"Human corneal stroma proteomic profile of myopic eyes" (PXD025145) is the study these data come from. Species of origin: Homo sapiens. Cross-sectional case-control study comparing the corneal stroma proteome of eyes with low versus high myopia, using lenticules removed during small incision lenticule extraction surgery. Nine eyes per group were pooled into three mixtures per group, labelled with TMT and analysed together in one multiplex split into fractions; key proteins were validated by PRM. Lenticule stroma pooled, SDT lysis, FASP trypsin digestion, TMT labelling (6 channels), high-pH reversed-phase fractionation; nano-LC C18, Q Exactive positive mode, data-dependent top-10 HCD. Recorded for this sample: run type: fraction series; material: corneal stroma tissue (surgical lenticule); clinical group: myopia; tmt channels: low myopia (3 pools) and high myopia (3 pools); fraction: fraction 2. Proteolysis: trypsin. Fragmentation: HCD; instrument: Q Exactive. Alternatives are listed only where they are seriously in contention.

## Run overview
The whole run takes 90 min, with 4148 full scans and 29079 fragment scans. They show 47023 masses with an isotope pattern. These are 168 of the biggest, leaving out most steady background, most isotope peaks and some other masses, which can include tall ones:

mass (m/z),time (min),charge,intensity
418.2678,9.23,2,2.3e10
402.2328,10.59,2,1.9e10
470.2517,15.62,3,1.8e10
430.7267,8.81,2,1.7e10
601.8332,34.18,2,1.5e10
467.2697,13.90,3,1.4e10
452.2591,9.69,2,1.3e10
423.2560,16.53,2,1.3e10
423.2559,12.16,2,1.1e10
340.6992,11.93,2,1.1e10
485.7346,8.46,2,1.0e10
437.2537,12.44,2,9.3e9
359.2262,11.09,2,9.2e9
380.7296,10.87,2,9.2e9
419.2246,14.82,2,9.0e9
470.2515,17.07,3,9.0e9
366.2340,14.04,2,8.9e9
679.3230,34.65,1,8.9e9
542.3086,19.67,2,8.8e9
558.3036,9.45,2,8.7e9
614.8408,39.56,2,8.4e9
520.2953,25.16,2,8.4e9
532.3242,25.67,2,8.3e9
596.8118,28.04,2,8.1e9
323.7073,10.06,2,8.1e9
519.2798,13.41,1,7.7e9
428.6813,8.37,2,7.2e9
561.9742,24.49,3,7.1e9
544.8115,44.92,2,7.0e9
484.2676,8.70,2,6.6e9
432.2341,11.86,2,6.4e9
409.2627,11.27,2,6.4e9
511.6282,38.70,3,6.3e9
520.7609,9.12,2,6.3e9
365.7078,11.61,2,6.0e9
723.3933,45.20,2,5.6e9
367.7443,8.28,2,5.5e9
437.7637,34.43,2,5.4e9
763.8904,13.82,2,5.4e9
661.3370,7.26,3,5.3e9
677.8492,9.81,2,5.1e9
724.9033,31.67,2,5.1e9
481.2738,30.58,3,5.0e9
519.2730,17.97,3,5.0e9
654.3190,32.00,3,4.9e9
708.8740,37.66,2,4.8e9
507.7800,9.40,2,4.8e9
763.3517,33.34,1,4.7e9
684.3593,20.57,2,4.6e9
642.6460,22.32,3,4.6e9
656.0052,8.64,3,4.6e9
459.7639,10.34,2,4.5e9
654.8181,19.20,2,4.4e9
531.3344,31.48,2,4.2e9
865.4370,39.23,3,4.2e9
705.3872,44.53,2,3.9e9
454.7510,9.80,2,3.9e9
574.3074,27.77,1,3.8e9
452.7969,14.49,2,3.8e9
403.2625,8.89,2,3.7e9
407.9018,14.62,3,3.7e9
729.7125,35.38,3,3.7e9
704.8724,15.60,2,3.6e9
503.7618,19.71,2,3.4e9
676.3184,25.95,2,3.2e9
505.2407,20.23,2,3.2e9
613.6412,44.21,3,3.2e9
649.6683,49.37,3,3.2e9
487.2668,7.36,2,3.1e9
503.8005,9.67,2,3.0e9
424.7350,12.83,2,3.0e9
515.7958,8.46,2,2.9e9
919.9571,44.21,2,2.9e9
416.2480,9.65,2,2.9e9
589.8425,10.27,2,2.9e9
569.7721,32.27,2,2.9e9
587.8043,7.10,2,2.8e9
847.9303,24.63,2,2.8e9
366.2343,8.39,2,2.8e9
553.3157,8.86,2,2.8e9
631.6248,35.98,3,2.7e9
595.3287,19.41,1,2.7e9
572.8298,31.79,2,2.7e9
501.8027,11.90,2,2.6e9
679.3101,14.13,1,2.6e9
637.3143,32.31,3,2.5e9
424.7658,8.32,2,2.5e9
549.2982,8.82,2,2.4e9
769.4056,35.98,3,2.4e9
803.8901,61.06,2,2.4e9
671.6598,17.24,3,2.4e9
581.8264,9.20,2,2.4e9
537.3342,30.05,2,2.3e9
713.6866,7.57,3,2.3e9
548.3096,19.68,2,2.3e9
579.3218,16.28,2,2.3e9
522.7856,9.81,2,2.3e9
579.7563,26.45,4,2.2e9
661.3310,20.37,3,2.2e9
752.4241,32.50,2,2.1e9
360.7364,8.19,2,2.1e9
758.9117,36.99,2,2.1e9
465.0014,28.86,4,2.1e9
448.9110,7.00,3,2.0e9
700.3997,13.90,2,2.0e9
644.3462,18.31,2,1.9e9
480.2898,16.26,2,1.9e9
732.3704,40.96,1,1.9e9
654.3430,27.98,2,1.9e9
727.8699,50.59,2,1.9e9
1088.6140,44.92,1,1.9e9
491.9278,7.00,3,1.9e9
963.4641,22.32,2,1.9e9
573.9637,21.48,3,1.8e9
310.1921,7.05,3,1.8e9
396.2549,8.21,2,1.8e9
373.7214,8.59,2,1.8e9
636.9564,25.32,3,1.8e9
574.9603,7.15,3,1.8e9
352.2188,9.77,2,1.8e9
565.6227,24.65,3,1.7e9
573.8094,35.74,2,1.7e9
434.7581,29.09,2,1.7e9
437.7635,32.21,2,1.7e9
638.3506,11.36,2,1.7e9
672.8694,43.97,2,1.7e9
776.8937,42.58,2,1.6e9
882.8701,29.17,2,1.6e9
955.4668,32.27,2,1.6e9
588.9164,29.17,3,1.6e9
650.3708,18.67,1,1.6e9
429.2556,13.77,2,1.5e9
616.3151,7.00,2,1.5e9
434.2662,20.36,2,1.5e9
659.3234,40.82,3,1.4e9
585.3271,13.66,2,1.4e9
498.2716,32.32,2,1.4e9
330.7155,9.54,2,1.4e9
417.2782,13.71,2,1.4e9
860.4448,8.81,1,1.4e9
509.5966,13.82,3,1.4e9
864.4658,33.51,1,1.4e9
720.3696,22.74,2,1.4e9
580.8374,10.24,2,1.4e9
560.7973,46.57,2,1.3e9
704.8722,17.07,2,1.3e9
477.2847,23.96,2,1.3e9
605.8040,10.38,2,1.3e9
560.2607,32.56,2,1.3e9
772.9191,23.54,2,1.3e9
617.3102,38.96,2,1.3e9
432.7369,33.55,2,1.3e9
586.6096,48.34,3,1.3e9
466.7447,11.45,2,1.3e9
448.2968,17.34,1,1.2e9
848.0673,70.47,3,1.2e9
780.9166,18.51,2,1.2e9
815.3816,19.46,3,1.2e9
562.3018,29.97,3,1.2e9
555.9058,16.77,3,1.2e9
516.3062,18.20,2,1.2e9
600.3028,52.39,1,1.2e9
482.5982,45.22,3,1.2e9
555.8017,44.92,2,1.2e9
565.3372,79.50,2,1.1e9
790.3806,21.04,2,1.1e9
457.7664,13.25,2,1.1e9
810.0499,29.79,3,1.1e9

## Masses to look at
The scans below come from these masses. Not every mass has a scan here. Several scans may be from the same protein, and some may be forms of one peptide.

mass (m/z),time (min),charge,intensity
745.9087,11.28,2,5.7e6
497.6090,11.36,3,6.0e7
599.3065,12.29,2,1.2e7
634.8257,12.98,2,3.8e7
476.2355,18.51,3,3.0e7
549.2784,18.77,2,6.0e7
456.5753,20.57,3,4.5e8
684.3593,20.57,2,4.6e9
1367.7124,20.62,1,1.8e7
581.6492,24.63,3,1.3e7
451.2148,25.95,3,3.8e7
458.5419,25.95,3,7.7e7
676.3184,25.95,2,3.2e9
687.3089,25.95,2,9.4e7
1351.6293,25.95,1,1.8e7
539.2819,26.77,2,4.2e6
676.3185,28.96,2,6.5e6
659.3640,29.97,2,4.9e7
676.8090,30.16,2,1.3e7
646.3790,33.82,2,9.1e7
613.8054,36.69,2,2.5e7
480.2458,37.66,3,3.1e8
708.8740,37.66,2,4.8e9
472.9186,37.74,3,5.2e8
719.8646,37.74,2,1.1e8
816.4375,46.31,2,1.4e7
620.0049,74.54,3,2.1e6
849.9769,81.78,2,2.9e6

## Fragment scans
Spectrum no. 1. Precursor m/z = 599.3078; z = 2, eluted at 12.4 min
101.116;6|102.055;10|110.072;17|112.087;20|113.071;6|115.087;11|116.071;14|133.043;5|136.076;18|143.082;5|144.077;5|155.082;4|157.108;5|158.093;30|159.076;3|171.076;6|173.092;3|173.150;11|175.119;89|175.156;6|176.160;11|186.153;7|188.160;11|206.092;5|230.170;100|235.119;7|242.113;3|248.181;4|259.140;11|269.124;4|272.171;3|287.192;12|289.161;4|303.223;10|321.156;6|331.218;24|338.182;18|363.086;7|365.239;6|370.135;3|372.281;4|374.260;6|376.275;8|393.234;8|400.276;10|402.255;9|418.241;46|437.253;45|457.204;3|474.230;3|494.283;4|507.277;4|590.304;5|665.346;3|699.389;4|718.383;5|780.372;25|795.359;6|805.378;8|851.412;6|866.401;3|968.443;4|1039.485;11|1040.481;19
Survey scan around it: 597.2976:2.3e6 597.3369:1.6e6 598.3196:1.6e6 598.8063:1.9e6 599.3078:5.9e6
Proposed sequence: (+229.16)-YGGTGDAATR
Reliability: secure
Explained peaks: whole tag at 230.170; y1 at 175.119; y4 at 418.241; y1-NH3 at 158.093; b6 at 780.372; imm(R-NH3) at 112.087; imm(Y) at 136.076; y2-NH3 at 259.140; y9 at 805.378; b1 at 393.234; a1 at 365.239; b7 at 851.412; y1-H2O at 157.108; parent-H2O²⁺ at 590.304; b3 at 507.277; b5 at 665.346

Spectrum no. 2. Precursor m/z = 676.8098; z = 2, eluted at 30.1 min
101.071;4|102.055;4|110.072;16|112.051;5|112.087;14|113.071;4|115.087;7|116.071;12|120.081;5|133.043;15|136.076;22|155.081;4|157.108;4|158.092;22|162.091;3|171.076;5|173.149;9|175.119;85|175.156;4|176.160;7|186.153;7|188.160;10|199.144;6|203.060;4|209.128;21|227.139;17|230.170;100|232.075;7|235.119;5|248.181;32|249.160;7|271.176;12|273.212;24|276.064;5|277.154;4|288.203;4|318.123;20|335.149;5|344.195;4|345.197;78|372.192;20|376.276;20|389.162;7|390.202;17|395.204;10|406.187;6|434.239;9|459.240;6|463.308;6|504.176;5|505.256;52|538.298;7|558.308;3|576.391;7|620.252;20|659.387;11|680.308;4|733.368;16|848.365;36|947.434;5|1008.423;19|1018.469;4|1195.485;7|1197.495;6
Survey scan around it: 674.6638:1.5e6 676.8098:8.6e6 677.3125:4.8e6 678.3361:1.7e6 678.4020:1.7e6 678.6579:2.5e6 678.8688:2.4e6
Proposed sequence: (+229.16)-N(+0.98)C(+57.02)DLDVAC(+57.02)R
Reliability: secure
Explained peaks: whole tag at 230.170; y1 at 175.119; b1 at 345.197; y4 at 505.256; b5 at 848.365; y1-NH3 at 158.092; b3 at 620.252; y2-NH3 at 318.123; y8 at 1008.423; y6 at 733.368; imm(C(cam)) at 133.043; imm(R-NH3) at 112.087; int. AC(+57.02) at 232.075; y3-NH3 at 389.162; y3 at 406.187; b6 at 947.434; int. C(+57.02)DLD at 504.176; y2 at 335.149; int. C(+57.02)D at 276.064; b7 at 1018.469; y1-H2O at 157.108

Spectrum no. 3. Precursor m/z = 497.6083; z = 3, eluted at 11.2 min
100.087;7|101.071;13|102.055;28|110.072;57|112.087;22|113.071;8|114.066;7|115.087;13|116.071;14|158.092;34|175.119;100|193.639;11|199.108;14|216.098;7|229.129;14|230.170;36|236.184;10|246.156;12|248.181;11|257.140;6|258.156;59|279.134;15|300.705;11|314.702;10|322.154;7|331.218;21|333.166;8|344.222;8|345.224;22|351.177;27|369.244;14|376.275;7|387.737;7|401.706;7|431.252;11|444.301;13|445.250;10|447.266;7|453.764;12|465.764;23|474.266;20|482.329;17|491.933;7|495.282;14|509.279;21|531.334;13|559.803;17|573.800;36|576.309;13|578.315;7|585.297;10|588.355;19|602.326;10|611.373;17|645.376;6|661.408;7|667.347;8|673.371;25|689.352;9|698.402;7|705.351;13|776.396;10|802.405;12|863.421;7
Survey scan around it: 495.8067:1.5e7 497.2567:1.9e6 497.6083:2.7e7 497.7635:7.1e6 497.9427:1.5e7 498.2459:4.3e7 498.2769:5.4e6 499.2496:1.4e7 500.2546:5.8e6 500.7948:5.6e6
Proposed sequence: (+229.16)-RLESSSQEVAR
Reliability: secure
Explained peaks: y1 at 175.119; b8²⁺ at 573.800; whole tag at 230.170; y1-NH3 at 158.092; imm(E) at 102.055; y3 at 345.224; imm(R-NH3) at 112.087; b7²⁺ at 509.279; y4 at 474.266; b3-NH3 at 611.373; b2-NH3 at 482.329; y2-NH3 at 229.129; imm(Q) at 101.071; y2 at 246.156; b1²⁺ at 193.639; b3²⁺ at 314.702; y5-NH3 at 585.297; y5 at 602.326; b6²⁺ at 445.250; y7 at 776.396; y6 at 689.352; parent-NH3³⁺ at 491.933; y8 at 863.421; b4-NH3 at 698.402

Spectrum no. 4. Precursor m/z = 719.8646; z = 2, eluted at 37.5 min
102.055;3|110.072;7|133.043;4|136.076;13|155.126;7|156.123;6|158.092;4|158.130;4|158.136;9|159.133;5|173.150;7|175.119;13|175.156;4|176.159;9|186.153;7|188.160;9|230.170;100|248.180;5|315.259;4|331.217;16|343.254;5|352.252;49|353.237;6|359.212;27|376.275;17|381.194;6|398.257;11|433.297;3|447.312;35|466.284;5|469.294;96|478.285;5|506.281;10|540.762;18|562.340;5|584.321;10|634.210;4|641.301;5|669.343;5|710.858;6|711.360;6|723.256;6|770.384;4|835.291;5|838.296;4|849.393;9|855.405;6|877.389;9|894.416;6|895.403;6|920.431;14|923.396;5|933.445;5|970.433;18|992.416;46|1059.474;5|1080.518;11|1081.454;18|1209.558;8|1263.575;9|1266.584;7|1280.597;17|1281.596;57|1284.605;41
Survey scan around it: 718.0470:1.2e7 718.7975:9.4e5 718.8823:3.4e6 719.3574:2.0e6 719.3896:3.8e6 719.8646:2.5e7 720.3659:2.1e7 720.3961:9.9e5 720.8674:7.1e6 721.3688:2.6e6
Proposed sequence: (+229.16)-EFYGEDAK(+229.16) with a sodium ion in place of a proton (+21.982 Da) (unlocalised)
Reliability: probable
Explained peaks: whole tag at 230.170; b6 at 992.416; y2 at 447.312; b1 at 359.212; y7²⁺ at 540.762; y1 at 376.275; a1 at 331.217; imm(Y) at 136.076; y7 at 1080.518; b2 at 506.281; y3 at 584.321; parent-H2O²⁺ iso1 at 711.360; b5 at 855.405; parent-H2O²⁺ at 710.858; b3 at 669.343; y6 at 933.445; a2 at 478.285; y5 at 770.384; imm(E) at 102.055

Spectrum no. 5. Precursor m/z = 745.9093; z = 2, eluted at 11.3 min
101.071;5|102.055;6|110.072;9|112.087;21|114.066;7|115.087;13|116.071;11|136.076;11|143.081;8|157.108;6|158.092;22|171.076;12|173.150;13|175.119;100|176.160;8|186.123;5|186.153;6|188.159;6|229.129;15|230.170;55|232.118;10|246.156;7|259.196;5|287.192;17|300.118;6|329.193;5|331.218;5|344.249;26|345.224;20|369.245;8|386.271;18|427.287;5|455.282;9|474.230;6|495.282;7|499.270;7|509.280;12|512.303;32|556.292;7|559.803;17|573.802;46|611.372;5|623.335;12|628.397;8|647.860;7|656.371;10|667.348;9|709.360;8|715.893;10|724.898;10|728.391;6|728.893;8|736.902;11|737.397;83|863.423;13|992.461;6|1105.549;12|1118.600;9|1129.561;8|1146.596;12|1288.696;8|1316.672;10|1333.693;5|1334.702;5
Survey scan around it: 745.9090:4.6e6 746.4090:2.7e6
Same neutral mass as scan 3, in a different charge state and at about the same time. The peaks in common include that scan's b7²⁺, b8²⁺, y1, y2, y3 and y8.
Proposed sequence: (+229.16)-RLESSSQEVAR
Reliability: secure
Explained peaks: y1 at 175.119; parent-NH3²⁺ at 737.397; whole tag at 230.170; b8²⁺ at 573.802; y1-NH3 at 158.092; imm(R-NH3) at 112.087; y3 at 345.224; b1 at 386.271; y2-NH3 at 229.129; y8 at 863.423; b7²⁺ at 509.280; b9²⁺ at 623.335; y10 at 1105.549; b8 at 1146.596; parent-H2O²⁺ at 736.902; a8 at 1118.600; b8-NH3 at 1129.561; b3 at 628.397; y2 at 246.156; imm(E) at 102.055; y1-H2O at 157.108; y9 at 992.461; b3-NH3 at 611.372; imm(Q) at 101.071

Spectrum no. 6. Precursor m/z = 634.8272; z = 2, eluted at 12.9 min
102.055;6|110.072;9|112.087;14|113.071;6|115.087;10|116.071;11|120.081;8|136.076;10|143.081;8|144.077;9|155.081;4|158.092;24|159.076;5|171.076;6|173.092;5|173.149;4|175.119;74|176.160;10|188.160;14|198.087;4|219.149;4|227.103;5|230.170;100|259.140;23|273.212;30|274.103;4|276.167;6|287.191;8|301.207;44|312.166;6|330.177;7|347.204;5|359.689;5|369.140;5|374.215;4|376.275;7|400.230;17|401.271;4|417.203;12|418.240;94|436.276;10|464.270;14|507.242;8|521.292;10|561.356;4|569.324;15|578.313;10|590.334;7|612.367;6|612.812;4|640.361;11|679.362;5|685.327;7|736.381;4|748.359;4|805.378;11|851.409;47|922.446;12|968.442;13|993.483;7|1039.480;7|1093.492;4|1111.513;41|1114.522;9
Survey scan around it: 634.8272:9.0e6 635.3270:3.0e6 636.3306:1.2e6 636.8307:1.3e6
Relative to scan 1, the neutral mass is about 71.04 Da heavier. Recurring here: scan 1's y1, y4 and y9. Moved by the same mass: that scan's b1 to 464.270 (b2 here), b3 to 578.313 (b4 here), b5 to 736.381 (b6 here), b6 to 851.409 (b7 here), b7 to 922.446 (b8 here).
Proposed sequence: (+229.16)-AYGGTGDAATR
Reliability: secure
Explained peaks: whole tag at 230.170; y4 at 418.240; y1 at 175.119; b7 at 851.409; b1 at 301.207; a1 at 273.212; y1-NH3 at 158.092; y2-NH3 at 259.140; y4-H2O at 400.230; imm(R-NH3) at 112.087; b2 at 464.270; y10 at 968.442; b8 at 922.446; y9 at 805.378; int. AA-CO at 115.087; b4 at 578.313; imm(Y) at 136.076; b3 at 521.292; a2 at 436.276; int. AA at 143.081; b9 at 993.483; y3-NH3 at 330.177; y2 at 276.167; b5 at 679.362; int. GT at 159.076; int. AT at 173.092; y3 at 347.204; int. AT-H2O at 155.081; b6 at 736.381; int. TGD at 274.103; y8 at 748.359

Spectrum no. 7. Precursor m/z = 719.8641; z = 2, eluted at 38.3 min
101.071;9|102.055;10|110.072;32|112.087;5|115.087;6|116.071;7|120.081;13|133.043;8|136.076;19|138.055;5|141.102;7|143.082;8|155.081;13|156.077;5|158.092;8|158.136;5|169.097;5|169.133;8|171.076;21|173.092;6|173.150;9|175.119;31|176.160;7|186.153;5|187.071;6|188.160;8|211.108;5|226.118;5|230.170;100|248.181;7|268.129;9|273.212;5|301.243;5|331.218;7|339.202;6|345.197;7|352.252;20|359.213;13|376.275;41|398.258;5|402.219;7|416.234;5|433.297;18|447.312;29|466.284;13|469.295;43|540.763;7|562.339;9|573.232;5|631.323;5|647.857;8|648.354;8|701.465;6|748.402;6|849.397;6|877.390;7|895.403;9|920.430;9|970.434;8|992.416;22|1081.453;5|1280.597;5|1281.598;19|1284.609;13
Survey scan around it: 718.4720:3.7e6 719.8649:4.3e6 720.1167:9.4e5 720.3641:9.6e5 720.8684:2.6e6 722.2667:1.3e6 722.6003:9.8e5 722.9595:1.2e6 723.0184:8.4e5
The same precursor as scan 4. A modification may sit on another residue here, which would move the fragments between the two sites. Shared peaks include scan 4's b1, b6, y1, y2 and y7²⁺.
Proposed sequence: (+229.16)-EFYGEDAK(+229.16) plus a sodium ion in place of a proton (+21.982 Da), site not determined
Reliability: probable
Explained peaks: whole tag at 230.170; y1 at 376.275; y2 at 447.312; b6 at 992.416; imm(Y) at 136.076; imm(F) at 120.081; b1 at 359.213; imm(E) at 102.055; y3 at 562.339; a1 at 331.218; y7²⁺ at 540.763; b5 at 877.390; a5 at 849.397

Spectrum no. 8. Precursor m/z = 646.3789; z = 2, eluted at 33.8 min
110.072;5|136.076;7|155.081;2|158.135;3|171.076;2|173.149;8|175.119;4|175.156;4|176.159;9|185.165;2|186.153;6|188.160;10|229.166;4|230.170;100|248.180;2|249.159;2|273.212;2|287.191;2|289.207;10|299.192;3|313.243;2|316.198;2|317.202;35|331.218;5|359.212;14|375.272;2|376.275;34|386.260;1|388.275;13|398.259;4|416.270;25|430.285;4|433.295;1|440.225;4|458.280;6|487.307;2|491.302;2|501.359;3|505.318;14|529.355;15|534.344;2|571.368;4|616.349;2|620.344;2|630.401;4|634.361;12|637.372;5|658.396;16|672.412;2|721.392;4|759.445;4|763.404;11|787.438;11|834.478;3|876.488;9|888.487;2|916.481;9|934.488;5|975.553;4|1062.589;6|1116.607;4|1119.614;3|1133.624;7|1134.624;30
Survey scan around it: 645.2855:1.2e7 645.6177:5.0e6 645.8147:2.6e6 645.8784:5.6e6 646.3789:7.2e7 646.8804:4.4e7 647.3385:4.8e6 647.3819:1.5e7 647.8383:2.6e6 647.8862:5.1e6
Proposed sequence: (+229.16)-SVLEEEK(+229.16)
Reliability: secure
Explained peaks: whole tag at 230.170; b1 at 317.202; y1 at 376.275; b2 at 416.270; b4 at 658.396; b3 at 529.355; y2 at 505.318; a2 at 388.275; y3 at 634.361; b5 at 787.438; y4 at 763.404; a1 at 289.207; y5 at 876.488; b6 at 916.481; parent-H2O²⁺ at 637.372; a5 at 759.445; a4 at 630.401; b2-H2O at 398.259; y6 at 975.553; a3 at 501.359; a6 at 888.487; y3-H2O at 616.349; y2-H2O at 487.307

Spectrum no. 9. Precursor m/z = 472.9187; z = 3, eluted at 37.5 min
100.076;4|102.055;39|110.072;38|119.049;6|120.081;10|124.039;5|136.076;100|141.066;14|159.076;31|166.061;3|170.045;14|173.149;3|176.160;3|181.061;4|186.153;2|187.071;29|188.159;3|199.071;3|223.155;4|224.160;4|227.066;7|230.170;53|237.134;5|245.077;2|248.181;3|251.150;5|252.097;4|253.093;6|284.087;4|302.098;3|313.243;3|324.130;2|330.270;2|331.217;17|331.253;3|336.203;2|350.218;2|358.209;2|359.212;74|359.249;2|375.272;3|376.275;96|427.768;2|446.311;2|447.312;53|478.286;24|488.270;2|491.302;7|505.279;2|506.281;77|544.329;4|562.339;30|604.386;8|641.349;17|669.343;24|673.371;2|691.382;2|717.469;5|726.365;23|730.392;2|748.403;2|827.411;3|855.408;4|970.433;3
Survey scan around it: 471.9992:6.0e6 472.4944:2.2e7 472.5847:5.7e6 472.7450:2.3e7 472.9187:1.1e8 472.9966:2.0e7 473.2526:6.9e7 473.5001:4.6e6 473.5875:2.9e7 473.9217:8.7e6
Relative to scan 7, the neutral mass is about 21.98 Da lighter. The peaks in common include scan 7's b1, y1, y2 and y3. Shifted by that mass: scan 7's b5 to 855.408, b6 to 970.433.
Proposed sequence: (+229.16)-EFYGEDAK(+229.16)
Reliability: secure
Explained peaks: imm(Y) at 136.076; y1 at 376.275; b2 at 506.281; b1 at 359.212; y2 at 447.312; whole tag at 230.170; imm(E) at 102.055; int. GE-CO at 159.076; y3 at 562.339; int. GE at 187.071; a2 at 478.286; b3 at 669.343; b4 at 726.365; a1 at 331.217; a3 at 641.349; imm(F) at 120.081; int. ED-H2O at 227.066; y3-H2O at 544.329; y2²⁺ at 224.160; int. GED-H2O at 284.087; b5 at 855.408; a5 at 827.411; int. GED at 302.098; b6 at 970.433; y1-NH3 at 359.249; int. ED at 245.077; y5-H2O at 730.392; y4 at 691.382; b2-H2O at 488.270; y5 at 748.403; y4-H2O at 673.371

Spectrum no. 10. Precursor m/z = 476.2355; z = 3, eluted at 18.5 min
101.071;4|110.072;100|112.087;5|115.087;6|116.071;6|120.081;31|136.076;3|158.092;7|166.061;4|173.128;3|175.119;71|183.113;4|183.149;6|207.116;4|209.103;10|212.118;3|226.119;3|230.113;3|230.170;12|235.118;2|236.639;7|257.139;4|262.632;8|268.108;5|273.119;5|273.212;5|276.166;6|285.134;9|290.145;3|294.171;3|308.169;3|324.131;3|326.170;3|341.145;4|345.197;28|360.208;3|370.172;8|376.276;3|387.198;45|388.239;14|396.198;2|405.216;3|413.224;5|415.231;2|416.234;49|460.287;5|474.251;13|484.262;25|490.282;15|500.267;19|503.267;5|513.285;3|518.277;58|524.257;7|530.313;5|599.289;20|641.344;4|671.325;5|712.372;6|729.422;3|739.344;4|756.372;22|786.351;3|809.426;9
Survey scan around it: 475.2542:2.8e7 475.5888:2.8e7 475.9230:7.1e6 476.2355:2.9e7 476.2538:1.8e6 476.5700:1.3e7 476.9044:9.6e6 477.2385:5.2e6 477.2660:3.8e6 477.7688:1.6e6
Proposed sequence: (+229.16)-DAPQDFHPDR
Reliability: secure
Explained peaks: imm(H) at 110.072; y1 at 175.119; b2 at 416.234; y3 at 387.198; imm(F) at 120.081; b1 at 345.197; b5 at 756.372; a2 at 388.239; whole tag at 230.170; int. FH at 285.134; y3-NH3 at 370.172; y4²⁺ at 262.632; y1-NH3 at 158.092; y4 at 524.257; y2-NH3 at 273.119; imm(R-NH3) at 112.087; y5 at 671.325; int. PQD at 341.145; int. FH-CO at 257.139; b4 at 641.344; imm(Q) at 101.071; b5-NH3 at 739.344; y6 at 786.351; y2 at 290.145; int. PQ at 226.119; b3 at 513.285; int. HP at 235.118

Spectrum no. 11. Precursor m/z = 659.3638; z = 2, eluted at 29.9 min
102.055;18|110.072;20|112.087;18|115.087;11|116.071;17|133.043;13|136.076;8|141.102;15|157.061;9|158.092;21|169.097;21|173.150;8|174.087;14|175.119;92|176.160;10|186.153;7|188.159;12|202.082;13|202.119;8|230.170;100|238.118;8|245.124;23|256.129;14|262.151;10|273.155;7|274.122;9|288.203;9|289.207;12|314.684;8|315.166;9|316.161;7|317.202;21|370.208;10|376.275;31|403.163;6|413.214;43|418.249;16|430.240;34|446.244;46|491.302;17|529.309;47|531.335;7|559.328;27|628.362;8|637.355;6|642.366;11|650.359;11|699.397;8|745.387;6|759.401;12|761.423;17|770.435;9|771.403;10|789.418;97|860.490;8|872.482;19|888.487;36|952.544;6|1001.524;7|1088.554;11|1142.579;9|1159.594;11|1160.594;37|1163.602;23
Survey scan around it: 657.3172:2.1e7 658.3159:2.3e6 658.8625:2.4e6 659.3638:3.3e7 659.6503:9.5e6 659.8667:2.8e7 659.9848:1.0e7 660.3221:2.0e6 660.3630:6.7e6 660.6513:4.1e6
Proposed sequence: (+229.16)-SELTEVPASR
Reliability: secure
Explained peaks: whole tag at 230.170; b5 at 789.418; y1 at 175.119; y5 at 529.309; b2 at 446.244; y4-NH3 at 413.214; b6 at 888.487; y4 at 430.240; b3 at 559.328; y2-NH3 at 245.124; y1-NH3 at 158.092; int. PA at 169.097; b1 at 317.202; y8 at 872.482; imm(R-NH3) at 112.087; imm(E) at 102.055; a5 at 761.423; a2 at 418.249; int. PA-CO at 141.102; int. PAS at 256.129; y7 at 759.401; a1 at 289.207; b4-H2O at 642.366; parent-H2O²⁺ at 650.359; b5-H2O at 771.403; y2 at 262.151; a6 at 860.490; int. PAS-H2O at 238.118; a3 at 531.335; y3-NH3 at 316.161; y9 at 1001.524

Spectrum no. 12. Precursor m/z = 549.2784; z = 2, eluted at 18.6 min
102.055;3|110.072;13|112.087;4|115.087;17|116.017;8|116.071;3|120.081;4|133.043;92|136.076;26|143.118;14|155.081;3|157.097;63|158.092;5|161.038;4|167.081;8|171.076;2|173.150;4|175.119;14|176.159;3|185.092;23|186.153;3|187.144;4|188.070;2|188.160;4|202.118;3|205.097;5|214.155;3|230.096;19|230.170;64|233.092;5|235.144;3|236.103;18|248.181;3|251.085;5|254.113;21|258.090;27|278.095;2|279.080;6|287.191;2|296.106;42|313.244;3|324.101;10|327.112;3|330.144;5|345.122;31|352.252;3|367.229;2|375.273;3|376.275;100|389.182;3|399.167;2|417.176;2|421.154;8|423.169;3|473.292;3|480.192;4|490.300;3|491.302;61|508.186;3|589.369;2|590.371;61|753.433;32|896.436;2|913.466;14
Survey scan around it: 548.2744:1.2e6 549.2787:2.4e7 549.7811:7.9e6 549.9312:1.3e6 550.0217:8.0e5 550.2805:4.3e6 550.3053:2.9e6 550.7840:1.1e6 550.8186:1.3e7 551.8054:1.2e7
Proposed sequence: SPC(+57.02)YVDK(+229.16)
Reliability: secure
Explained peaks: y1 at 376.275; imm(C(cam)) at 133.043; whole tag at 230.170; a2 at 157.097; y3 at 590.371; y2 at 491.302; int. C(+57.02)Y-CO at 296.106; y4 at 753.433; b3 at 345.122; int. PC(+57.02) at 258.090; imm(Y) at 136.076; b2 at 185.092; int. PC(+57.02)-CO at 230.096; y5 at 913.466; int. C(+57.02)Y at 324.101; b2-H2O at 167.081; int. PC(+57.02)Y at 421.154; a4 at 480.192; int. C(+57.02)YV at 423.169; b3-H2O at 327.112; b4 at 508.186; y2-H2O at 473.292; y5-NH3 at 896.436

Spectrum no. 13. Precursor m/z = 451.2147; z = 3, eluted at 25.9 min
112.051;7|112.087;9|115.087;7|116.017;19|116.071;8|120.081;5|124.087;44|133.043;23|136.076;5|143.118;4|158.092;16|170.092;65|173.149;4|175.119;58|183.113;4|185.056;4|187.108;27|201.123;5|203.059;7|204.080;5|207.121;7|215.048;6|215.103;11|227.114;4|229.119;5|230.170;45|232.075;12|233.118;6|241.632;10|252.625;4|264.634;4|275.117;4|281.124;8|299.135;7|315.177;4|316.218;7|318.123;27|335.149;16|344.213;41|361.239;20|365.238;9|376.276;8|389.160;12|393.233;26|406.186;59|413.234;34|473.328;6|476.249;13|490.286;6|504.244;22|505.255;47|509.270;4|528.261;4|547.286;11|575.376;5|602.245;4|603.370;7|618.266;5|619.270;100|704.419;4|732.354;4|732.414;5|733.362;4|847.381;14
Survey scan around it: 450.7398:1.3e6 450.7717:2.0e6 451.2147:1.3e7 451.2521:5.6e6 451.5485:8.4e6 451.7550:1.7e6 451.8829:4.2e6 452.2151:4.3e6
Against scan 2, this peptide measures about 0.98 Da lighter. The peaks in common include that scan's y1, y2, y3, y4 and y6. Moved by the same mass: scan 2's b1 to 344.213, b3 to 619.270, b5 to 847.381.
Proposed sequence: (+229.16)-NC(+57.02)DLDVAC(+57.02)R
Reliability: secure
Explained peaks: b3 at 619.270; y3 at 406.186; y1 at 175.119; y4 at 505.255; whole tag at 230.170; b1 at 344.213; int. DV-CO at 187.108; y2-NH3 at 318.123; imm(C(cam)) at 133.043; b2 at 504.244; y1-NH3 at 158.092; y2 at 335.149; b5 at 847.381; a2 at 476.249; y3-NH3 at 389.160; int. AC(+57.02) at 232.075; int. DV at 215.103; imm(R-NH3) at 112.087; a1 at 316.218; int. DL-CO at 201.123; int. AC(+57.02)-CO at 204.080; int. DL at 229.119; y6 at 733.362; b4 at 732.354; b3-NH3 at 602.245

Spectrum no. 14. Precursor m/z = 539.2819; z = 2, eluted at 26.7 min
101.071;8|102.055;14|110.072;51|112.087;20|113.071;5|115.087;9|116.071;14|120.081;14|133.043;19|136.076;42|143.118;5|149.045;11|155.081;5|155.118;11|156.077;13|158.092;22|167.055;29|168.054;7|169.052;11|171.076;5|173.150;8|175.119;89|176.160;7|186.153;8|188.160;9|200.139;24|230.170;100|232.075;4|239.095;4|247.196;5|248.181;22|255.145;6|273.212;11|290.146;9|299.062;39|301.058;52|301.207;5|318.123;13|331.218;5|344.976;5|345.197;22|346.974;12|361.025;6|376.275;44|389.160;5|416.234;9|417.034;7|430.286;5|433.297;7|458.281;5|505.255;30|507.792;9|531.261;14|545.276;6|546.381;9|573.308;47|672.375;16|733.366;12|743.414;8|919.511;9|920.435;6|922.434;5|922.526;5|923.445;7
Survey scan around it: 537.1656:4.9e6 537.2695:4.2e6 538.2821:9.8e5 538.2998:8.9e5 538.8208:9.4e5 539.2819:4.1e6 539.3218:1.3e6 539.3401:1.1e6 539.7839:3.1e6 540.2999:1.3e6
Compared with scan 13, this peptide measures about 274.07 Da lighter. Recurring here: scan 13's y1, y4 and y6. Moved by the same mass: that scan's b3 to 345.197 (b1 here), b4 to 458.281 (b2 here), b5 to 573.308 (b3 here).
Proposed sequence: (+229.16)-DLDVAC(+57.02)R
Reliability: secure
Explained peaks: whole tag at 230.170; y1 at 175.119; b3 at 573.308; y4 at 505.255; y1-NH3 at 158.092; b1 at 345.197; imm(R-NH3) at 112.087; imm(C(cam)) at 133.043; b4 at 672.375; y2-NH3 at 318.123; y6 at 733.366; b5 at 743.414; y3-NH3 at 389.160; a2 at 430.286; b2 at 458.281

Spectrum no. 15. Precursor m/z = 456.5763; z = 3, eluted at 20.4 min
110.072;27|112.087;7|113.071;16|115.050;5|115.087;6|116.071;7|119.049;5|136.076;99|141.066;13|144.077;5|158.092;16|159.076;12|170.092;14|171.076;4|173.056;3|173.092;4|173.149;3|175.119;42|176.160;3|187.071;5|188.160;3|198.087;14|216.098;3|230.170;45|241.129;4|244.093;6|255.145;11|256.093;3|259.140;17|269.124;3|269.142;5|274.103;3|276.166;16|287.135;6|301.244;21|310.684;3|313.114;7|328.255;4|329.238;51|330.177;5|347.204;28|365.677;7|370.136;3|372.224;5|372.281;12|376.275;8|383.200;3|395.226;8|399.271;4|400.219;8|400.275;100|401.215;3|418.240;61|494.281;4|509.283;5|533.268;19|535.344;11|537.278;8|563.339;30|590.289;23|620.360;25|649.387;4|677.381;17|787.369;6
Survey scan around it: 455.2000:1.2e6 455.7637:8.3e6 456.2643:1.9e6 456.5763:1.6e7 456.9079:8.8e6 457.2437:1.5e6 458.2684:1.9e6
Compared with scan 6, this peptide measures about 99.07 Da heavier. Recurring here: that scan's y1, y2, y3 and y4. Moved by the same mass: scan 6's b1 to 400.275 (b2 here), b2 to 563.339 (b3 here), b3 to 620.360 (b4 here), b4 to 677.381 (b5 here).
Proposed sequence: (+229.16)-VAYGGTGDAATR
Reliability: secure
Explained peaks: b2 at 400.275; imm(Y) at 136.076; y4 at 418.240; b1 at 329.238; whole tag at 230.170; y1 at 175.119; b3 at 563.339; y3 at 347.204; b4 at 620.360; y6 at 590.289; a1 at 301.244; y5 at 533.268; b5 at 677.381; y2-NH3 at 259.140; y2 at 276.166; y1-NH3 at 158.092; int. GGT-H2O at 198.087; int. GT-H2O at 141.066; a2 at 372.281; int. GT at 159.076; a3 at 535.344; y8-H2O²⁺ at 365.677; imm(R-NH3) at 112.087; int. GDA at 244.093; y6-NH3²⁺ at 287.135; y9-H2O at 787.369; y3-NH3 at 330.177; int. DA at 187.071; int. GG at 115.050; int. AT at 173.092; a5 at 649.387; int. GD at 173.056; y4-NH3 at 401.215; int. GGT at 216.098; int. TGD-H2O at 256.093; int. TGD at 274.103

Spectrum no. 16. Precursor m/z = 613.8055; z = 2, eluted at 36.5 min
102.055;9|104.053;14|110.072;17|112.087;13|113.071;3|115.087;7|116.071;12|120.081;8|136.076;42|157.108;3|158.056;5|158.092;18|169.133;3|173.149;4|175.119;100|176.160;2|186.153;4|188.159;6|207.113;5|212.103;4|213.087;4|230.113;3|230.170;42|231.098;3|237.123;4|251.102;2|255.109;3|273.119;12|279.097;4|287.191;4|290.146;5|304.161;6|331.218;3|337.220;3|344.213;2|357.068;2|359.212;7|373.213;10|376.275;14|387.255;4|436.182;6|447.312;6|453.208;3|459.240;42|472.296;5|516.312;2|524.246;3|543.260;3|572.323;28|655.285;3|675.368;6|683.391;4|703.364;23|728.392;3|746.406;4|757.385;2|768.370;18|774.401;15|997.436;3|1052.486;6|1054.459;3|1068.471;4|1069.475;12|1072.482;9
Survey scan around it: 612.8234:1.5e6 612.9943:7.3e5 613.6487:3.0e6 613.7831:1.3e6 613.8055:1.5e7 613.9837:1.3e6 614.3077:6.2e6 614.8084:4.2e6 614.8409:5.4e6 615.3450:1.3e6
Proposed sequence: (+229.16)-GGDLMAYDR
Reliability: secure
Explained peaks: y1 at 175.119; b3 at 459.240; whole tag at 230.170; imm(Y) at 136.076; b4 at 572.323; b5 at 703.364; y6 at 768.370; y1-NH3 at 158.092; b6 at 774.401; imm(M) at 104.053; imm(R-NH3) at 112.087; y2-NH3 at 273.119; b8 at 1052.486; y3-NH3 at 436.182; a5 at 675.368; y2 at 290.146; b1 at 287.191; a6 at 746.406; int. YD at 279.097; y1-H2O at 157.108; y4 at 524.246; y5 at 655.285; y3 at 453.208; int. YD-CO at 251.102; b2 at 344.213

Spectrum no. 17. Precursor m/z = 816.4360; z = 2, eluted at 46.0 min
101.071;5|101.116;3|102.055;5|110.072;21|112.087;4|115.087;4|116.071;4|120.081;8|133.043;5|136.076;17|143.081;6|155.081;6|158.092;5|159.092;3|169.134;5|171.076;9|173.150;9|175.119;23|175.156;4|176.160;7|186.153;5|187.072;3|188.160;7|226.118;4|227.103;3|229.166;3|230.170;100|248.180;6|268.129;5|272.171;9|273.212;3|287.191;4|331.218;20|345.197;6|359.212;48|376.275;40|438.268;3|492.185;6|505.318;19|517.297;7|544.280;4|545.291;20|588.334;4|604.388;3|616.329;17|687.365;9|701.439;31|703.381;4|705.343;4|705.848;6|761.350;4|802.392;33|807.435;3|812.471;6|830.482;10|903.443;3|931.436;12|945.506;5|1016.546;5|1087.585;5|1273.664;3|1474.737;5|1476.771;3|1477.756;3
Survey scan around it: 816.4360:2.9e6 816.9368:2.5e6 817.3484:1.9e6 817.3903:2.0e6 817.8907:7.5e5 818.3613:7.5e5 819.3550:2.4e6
Proposed sequence: (+229.16)-EWAADEPVEK(+229.16)
Reliability: secure
Explained peaks: whole tag at 230.170; b1 at 359.212; y1 at 376.275; b5 at 802.392; y4 at 701.439; a1 at 331.218; b2 at 545.291; y2 at 505.318; b3 at 616.329; b6 at 931.436; y5 at 830.482; b4 at 687.365; a2 at 517.297; int. AA at 143.081; y5-H2O at 812.471; y6 at 945.506; y8 at 1087.585; y7 at 1016.546; imm(E) at 102.055; a3 at 588.334; int. AA-CO at 115.087; imm(W) at 159.092; int. EP at 227.103; a6 at 903.443; parent-H2O²⁺ at 807.435; int. AD at 187.072; y3 at 604.388; y9 at 1273.664

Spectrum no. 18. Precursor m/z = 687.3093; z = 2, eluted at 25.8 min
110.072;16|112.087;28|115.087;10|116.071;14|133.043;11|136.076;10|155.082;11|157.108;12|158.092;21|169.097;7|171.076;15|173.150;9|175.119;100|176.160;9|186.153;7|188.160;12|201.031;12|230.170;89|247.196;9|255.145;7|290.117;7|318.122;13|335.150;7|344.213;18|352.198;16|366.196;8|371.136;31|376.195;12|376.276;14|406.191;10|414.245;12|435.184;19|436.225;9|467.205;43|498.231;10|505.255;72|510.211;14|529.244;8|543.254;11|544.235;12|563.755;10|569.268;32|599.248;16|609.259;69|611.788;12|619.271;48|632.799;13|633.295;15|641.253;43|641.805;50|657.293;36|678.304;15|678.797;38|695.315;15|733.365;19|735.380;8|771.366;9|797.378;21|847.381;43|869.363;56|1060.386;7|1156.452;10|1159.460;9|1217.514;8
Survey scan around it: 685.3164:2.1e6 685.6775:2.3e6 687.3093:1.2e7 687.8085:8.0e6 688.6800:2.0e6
Compared with scan 13, the neutral mass is about 21.98 Da heavier. Shared peaks include scan 13's b1, y1, y2, y3, y4 and y6. Shifted by that mass: that scan's b3 to 641.253, b5 to 869.363.
Proposed sequence: (+229.16)-NC(+57.02)DLDVAC(+57.02)R with a sodium ion in place of a proton (+21.982 Da); the site is not settled
Reliability: probable
Explained peaks: y1 at 175.119; whole tag at 230.170; y4 at 505.255; b5 at 869.363; b3 at 641.253; parent-NH3²⁺ at 678.797; imm(R-NH3) at 112.087; y1-NH3 at 158.092; y6 at 733.365; b1 at 344.213; parent-H2O²⁺ at 678.304; y2-NH3 at 318.122; y1-H2O at 157.108; imm(C(cam)) at 133.043; y3 at 406.191; y2 at 335.150

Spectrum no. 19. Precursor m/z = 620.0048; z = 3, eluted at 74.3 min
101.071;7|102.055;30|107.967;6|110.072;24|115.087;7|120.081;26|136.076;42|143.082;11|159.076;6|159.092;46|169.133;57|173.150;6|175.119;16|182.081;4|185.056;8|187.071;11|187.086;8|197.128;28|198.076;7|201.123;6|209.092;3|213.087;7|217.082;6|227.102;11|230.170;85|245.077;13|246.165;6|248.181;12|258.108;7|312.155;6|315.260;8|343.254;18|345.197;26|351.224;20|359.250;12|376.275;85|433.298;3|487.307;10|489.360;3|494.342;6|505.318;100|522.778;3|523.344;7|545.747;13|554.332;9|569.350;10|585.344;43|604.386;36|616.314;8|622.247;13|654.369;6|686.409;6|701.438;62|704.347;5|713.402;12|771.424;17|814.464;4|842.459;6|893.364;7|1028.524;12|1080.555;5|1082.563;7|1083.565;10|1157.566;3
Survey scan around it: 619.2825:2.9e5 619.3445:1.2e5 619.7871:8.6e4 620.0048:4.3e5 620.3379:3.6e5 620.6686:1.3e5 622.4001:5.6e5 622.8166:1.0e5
Relative to scan 17, this peptide measures about 226.14 Da heavier. Shared peaks include scan 17's y1, y2, y3 and y4. Shifted by that mass: scan 17's b1 to 585.344 (b3 here), b2 to 771.424 (b4 here), b3 to 842.459 (b5 here), b5 to 1028.524 (b7 here), b6 to 1157.566 (b8 here).
Proposed sequence: (+229.16)-LP(+15.99)EWAADEPVEK(+229.16)
Reliability: favoured
Explained peaks: y2 at 505.318; y1 at 376.275; whole tag at 230.170; y4 at 701.438; int. PV-CO at 169.133; imm(W) at 159.092; b3 at 585.344; y3 at 604.386; imm(E) at 102.055; int. PV at 197.128; y4²⁺ at 351.224; b1 at 343.254; b4 at 771.424; int. DE at 245.077; b7 at 1028.524; y1-NH3 at 359.250; int. AD at 187.071; int. EP at 227.102; int. AA at 143.082; y2-H2O at 487.307; a1 at 315.260; int. AAD at 258.108; int. AA-CO at 115.087; b5 at 842.459; int. AD-CO at 159.076; int. DE-CO at 217.082; a5 at 814.464; int. EP-H2O at 209.092; b8 at 1157.566

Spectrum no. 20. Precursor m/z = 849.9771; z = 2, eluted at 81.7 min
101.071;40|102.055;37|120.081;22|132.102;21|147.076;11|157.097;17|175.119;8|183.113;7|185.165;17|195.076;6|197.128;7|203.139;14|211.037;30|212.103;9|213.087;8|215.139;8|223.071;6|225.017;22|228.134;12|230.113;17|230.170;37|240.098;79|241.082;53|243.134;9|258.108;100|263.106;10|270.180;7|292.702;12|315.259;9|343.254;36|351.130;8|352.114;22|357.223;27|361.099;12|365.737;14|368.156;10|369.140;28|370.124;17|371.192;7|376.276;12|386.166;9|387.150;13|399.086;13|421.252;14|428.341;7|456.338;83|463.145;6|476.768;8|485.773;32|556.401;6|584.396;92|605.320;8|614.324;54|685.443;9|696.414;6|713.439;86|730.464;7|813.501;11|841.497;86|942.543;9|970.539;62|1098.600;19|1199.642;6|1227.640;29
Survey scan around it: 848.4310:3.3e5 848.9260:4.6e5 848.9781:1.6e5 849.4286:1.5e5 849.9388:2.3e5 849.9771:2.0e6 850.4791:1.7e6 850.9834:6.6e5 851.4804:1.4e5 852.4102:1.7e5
Proposed sequence: (+229.16)-LIQEQEQELVGAL
Reliability: secure
Explained peaks: b3 at 584.396; b4 at 713.439; b5 at 841.497; b2 at 456.338; b6 at 970.539; imm(Q) at 101.071; whole tag at 230.170; imm(E) at 102.055; b1 at 343.254; b8 at 1227.640; int. EQE-H2O at 369.140; y1 at 132.102; b7 at 1098.600; y2 at 203.139; int. EQE at 387.150; int. VGA at 228.134; a5 at 813.501; int. QEQ-H2O at 368.156; a4 at 685.443; a1 at 315.259; a6 at 942.543; int. QEQ at 386.166; int. LVG at 270.180; a2 at 428.341; int. IQE at 371.192; a8 at 1199.642; a3 at 556.401; b4-NH3 at 696.414

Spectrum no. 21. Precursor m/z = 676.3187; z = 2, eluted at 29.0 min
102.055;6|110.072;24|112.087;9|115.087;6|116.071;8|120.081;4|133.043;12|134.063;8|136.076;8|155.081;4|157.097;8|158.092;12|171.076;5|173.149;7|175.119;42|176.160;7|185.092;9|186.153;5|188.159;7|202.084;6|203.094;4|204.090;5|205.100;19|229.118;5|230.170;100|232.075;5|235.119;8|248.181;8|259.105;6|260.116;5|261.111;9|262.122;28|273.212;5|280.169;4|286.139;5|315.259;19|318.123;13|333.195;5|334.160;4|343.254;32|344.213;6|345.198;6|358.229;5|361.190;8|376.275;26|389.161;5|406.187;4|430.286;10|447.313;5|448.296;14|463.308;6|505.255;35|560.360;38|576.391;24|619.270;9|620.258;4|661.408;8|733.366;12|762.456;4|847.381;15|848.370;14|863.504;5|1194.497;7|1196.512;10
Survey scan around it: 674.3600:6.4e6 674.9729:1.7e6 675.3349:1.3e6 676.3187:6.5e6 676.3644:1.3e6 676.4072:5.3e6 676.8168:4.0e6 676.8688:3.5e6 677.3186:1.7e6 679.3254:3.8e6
Same neutral mass as scan 13, at another charge, but 3 min later. Shared peaks include that scan's b1, b3, b5, y1, y3, y4 and y6.
Proposed sequence: (+229.16)-NC(+57.02)DLDVAC(+57.02)R
Reliability: secure
Explained peaks: whole tag at 230.170; y1 at 175.119; y4 at 505.255; b5 at 847.381; y2-NH3 at 318.123; y1-NH3 at 158.092; y6 at 733.366; imm(C(cam)) at 133.043; b3 at 619.270; imm(R-NH3) at 112.087; b1 at 344.213; y3-NH3 at 389.161; y3 at 406.187

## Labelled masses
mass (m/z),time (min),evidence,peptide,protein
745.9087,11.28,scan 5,(+229.16)-RLESSSQEVAR,MYOC
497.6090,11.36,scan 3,(+229.16)-RLESSSQEVAR,MYOC
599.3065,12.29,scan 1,(+229.16)-YGGTGDAATR,ALDH3A1
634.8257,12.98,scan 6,(+229.16)-AYGGTGDAATR,ALDH3A1
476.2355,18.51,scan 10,(+229.16)-DAPQDFHPDR,FLNA
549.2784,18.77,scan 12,SPC(+57.02)YVDK(+229.16),ALDH3A1
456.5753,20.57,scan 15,(+229.16)-VAYGGTGDAATR,ALDH3A1
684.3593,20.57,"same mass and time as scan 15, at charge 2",(+229.16)-VAYGGTGDAATR,ALDH3A1
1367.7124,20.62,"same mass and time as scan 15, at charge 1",(+229.16)-VAYGGTGDAATR,ALDH3A1
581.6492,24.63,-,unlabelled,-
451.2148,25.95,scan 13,(+229.16)-NC(+57.02)DLDVAC(+57.02)R,ALDH3A1
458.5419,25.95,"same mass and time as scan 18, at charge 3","(+229.16)-NC(+57.02)DLDVAC(+57.02)R, carrying a sodium ion in place of a proton (+21.982 Da) at an undetermined site",ALDH3A1
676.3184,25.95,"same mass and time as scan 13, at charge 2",(+229.16)-NC(+57.02)DLDVAC(+57.02)R,ALDH3A1
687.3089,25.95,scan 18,"(+229.16)-NC(+57.02)DLDVAC(+57.02)R, carrying a sodium ion in place of a proton (+21.982 Da) at an undetermined site",ALDH3A1
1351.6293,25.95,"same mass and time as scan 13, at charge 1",(+229.16)-NC(+57.02)DLDVAC(+57.02)R,ALDH3A1
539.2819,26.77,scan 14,(+229.16)-DLDVAC(+57.02)R,ALDH3A1
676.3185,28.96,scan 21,(+229.16)-NC(+57.02)DLDVAC(+57.02)R,ALDH3A1
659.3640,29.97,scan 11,(+229.16)-SELTEVPASR,MYOC
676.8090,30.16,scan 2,(+229.16)-N(+0.98)C(+57.02)DLDVAC(+57.02)R,ALDH3A1
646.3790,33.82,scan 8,(+229.16)-SVLEEEK(+229.16),MYOC
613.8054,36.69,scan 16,(+229.16)-GGDLMAYDR,HNRNPK
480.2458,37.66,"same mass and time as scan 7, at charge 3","(+229.16)-EFYGEDAK(+229.16) and a sodium ion in place of a proton (+21.982 Da), position not fixed by the fragments",ALDH3A1
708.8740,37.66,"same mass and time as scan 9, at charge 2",(+229.16)-EFYGEDAK(+229.16),ALDH3A1
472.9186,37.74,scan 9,(+229.16)-EFYGEDAK(+229.16),ALDH3A1
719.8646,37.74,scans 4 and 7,"(+229.16)-EFYGEDAK(+229.16), carrying a sodium ion in place of a proton (+21.982 Da) at an undetermined site",ALDH3A1
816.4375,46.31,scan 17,(+229.16)-EWAADEPVEK(+229.16),ALDH3A1
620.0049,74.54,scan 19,(+229.16)-LP(+15.99)EWAADEPVEK(+229.16) (uncertain),"ALDH3A1, if the peptide is right"
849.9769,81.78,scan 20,(+229.16)-LIQEQEQELVGAL,ALDH3A1

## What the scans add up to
- Scans 1, 2, 4, 6, 7, 9, 12, 13, 14, 15, 17, 18, 20 and 21: 9 peptides of Aldehyde dehydrogenase, dimeric NADP-preferring (ALDH3A1, P30838). These scans cover residues 36-48, 80-89, 215-230, 270-277 and 303-314 of its 453 residues. Scan 19 may belong here too.
- Scans 3, 5, 8 and 11: 3 peptides of Myocilin (MYOC, Q99972). These scans cover residues 150-156, 169-179 and 217-226 of its 504 residues.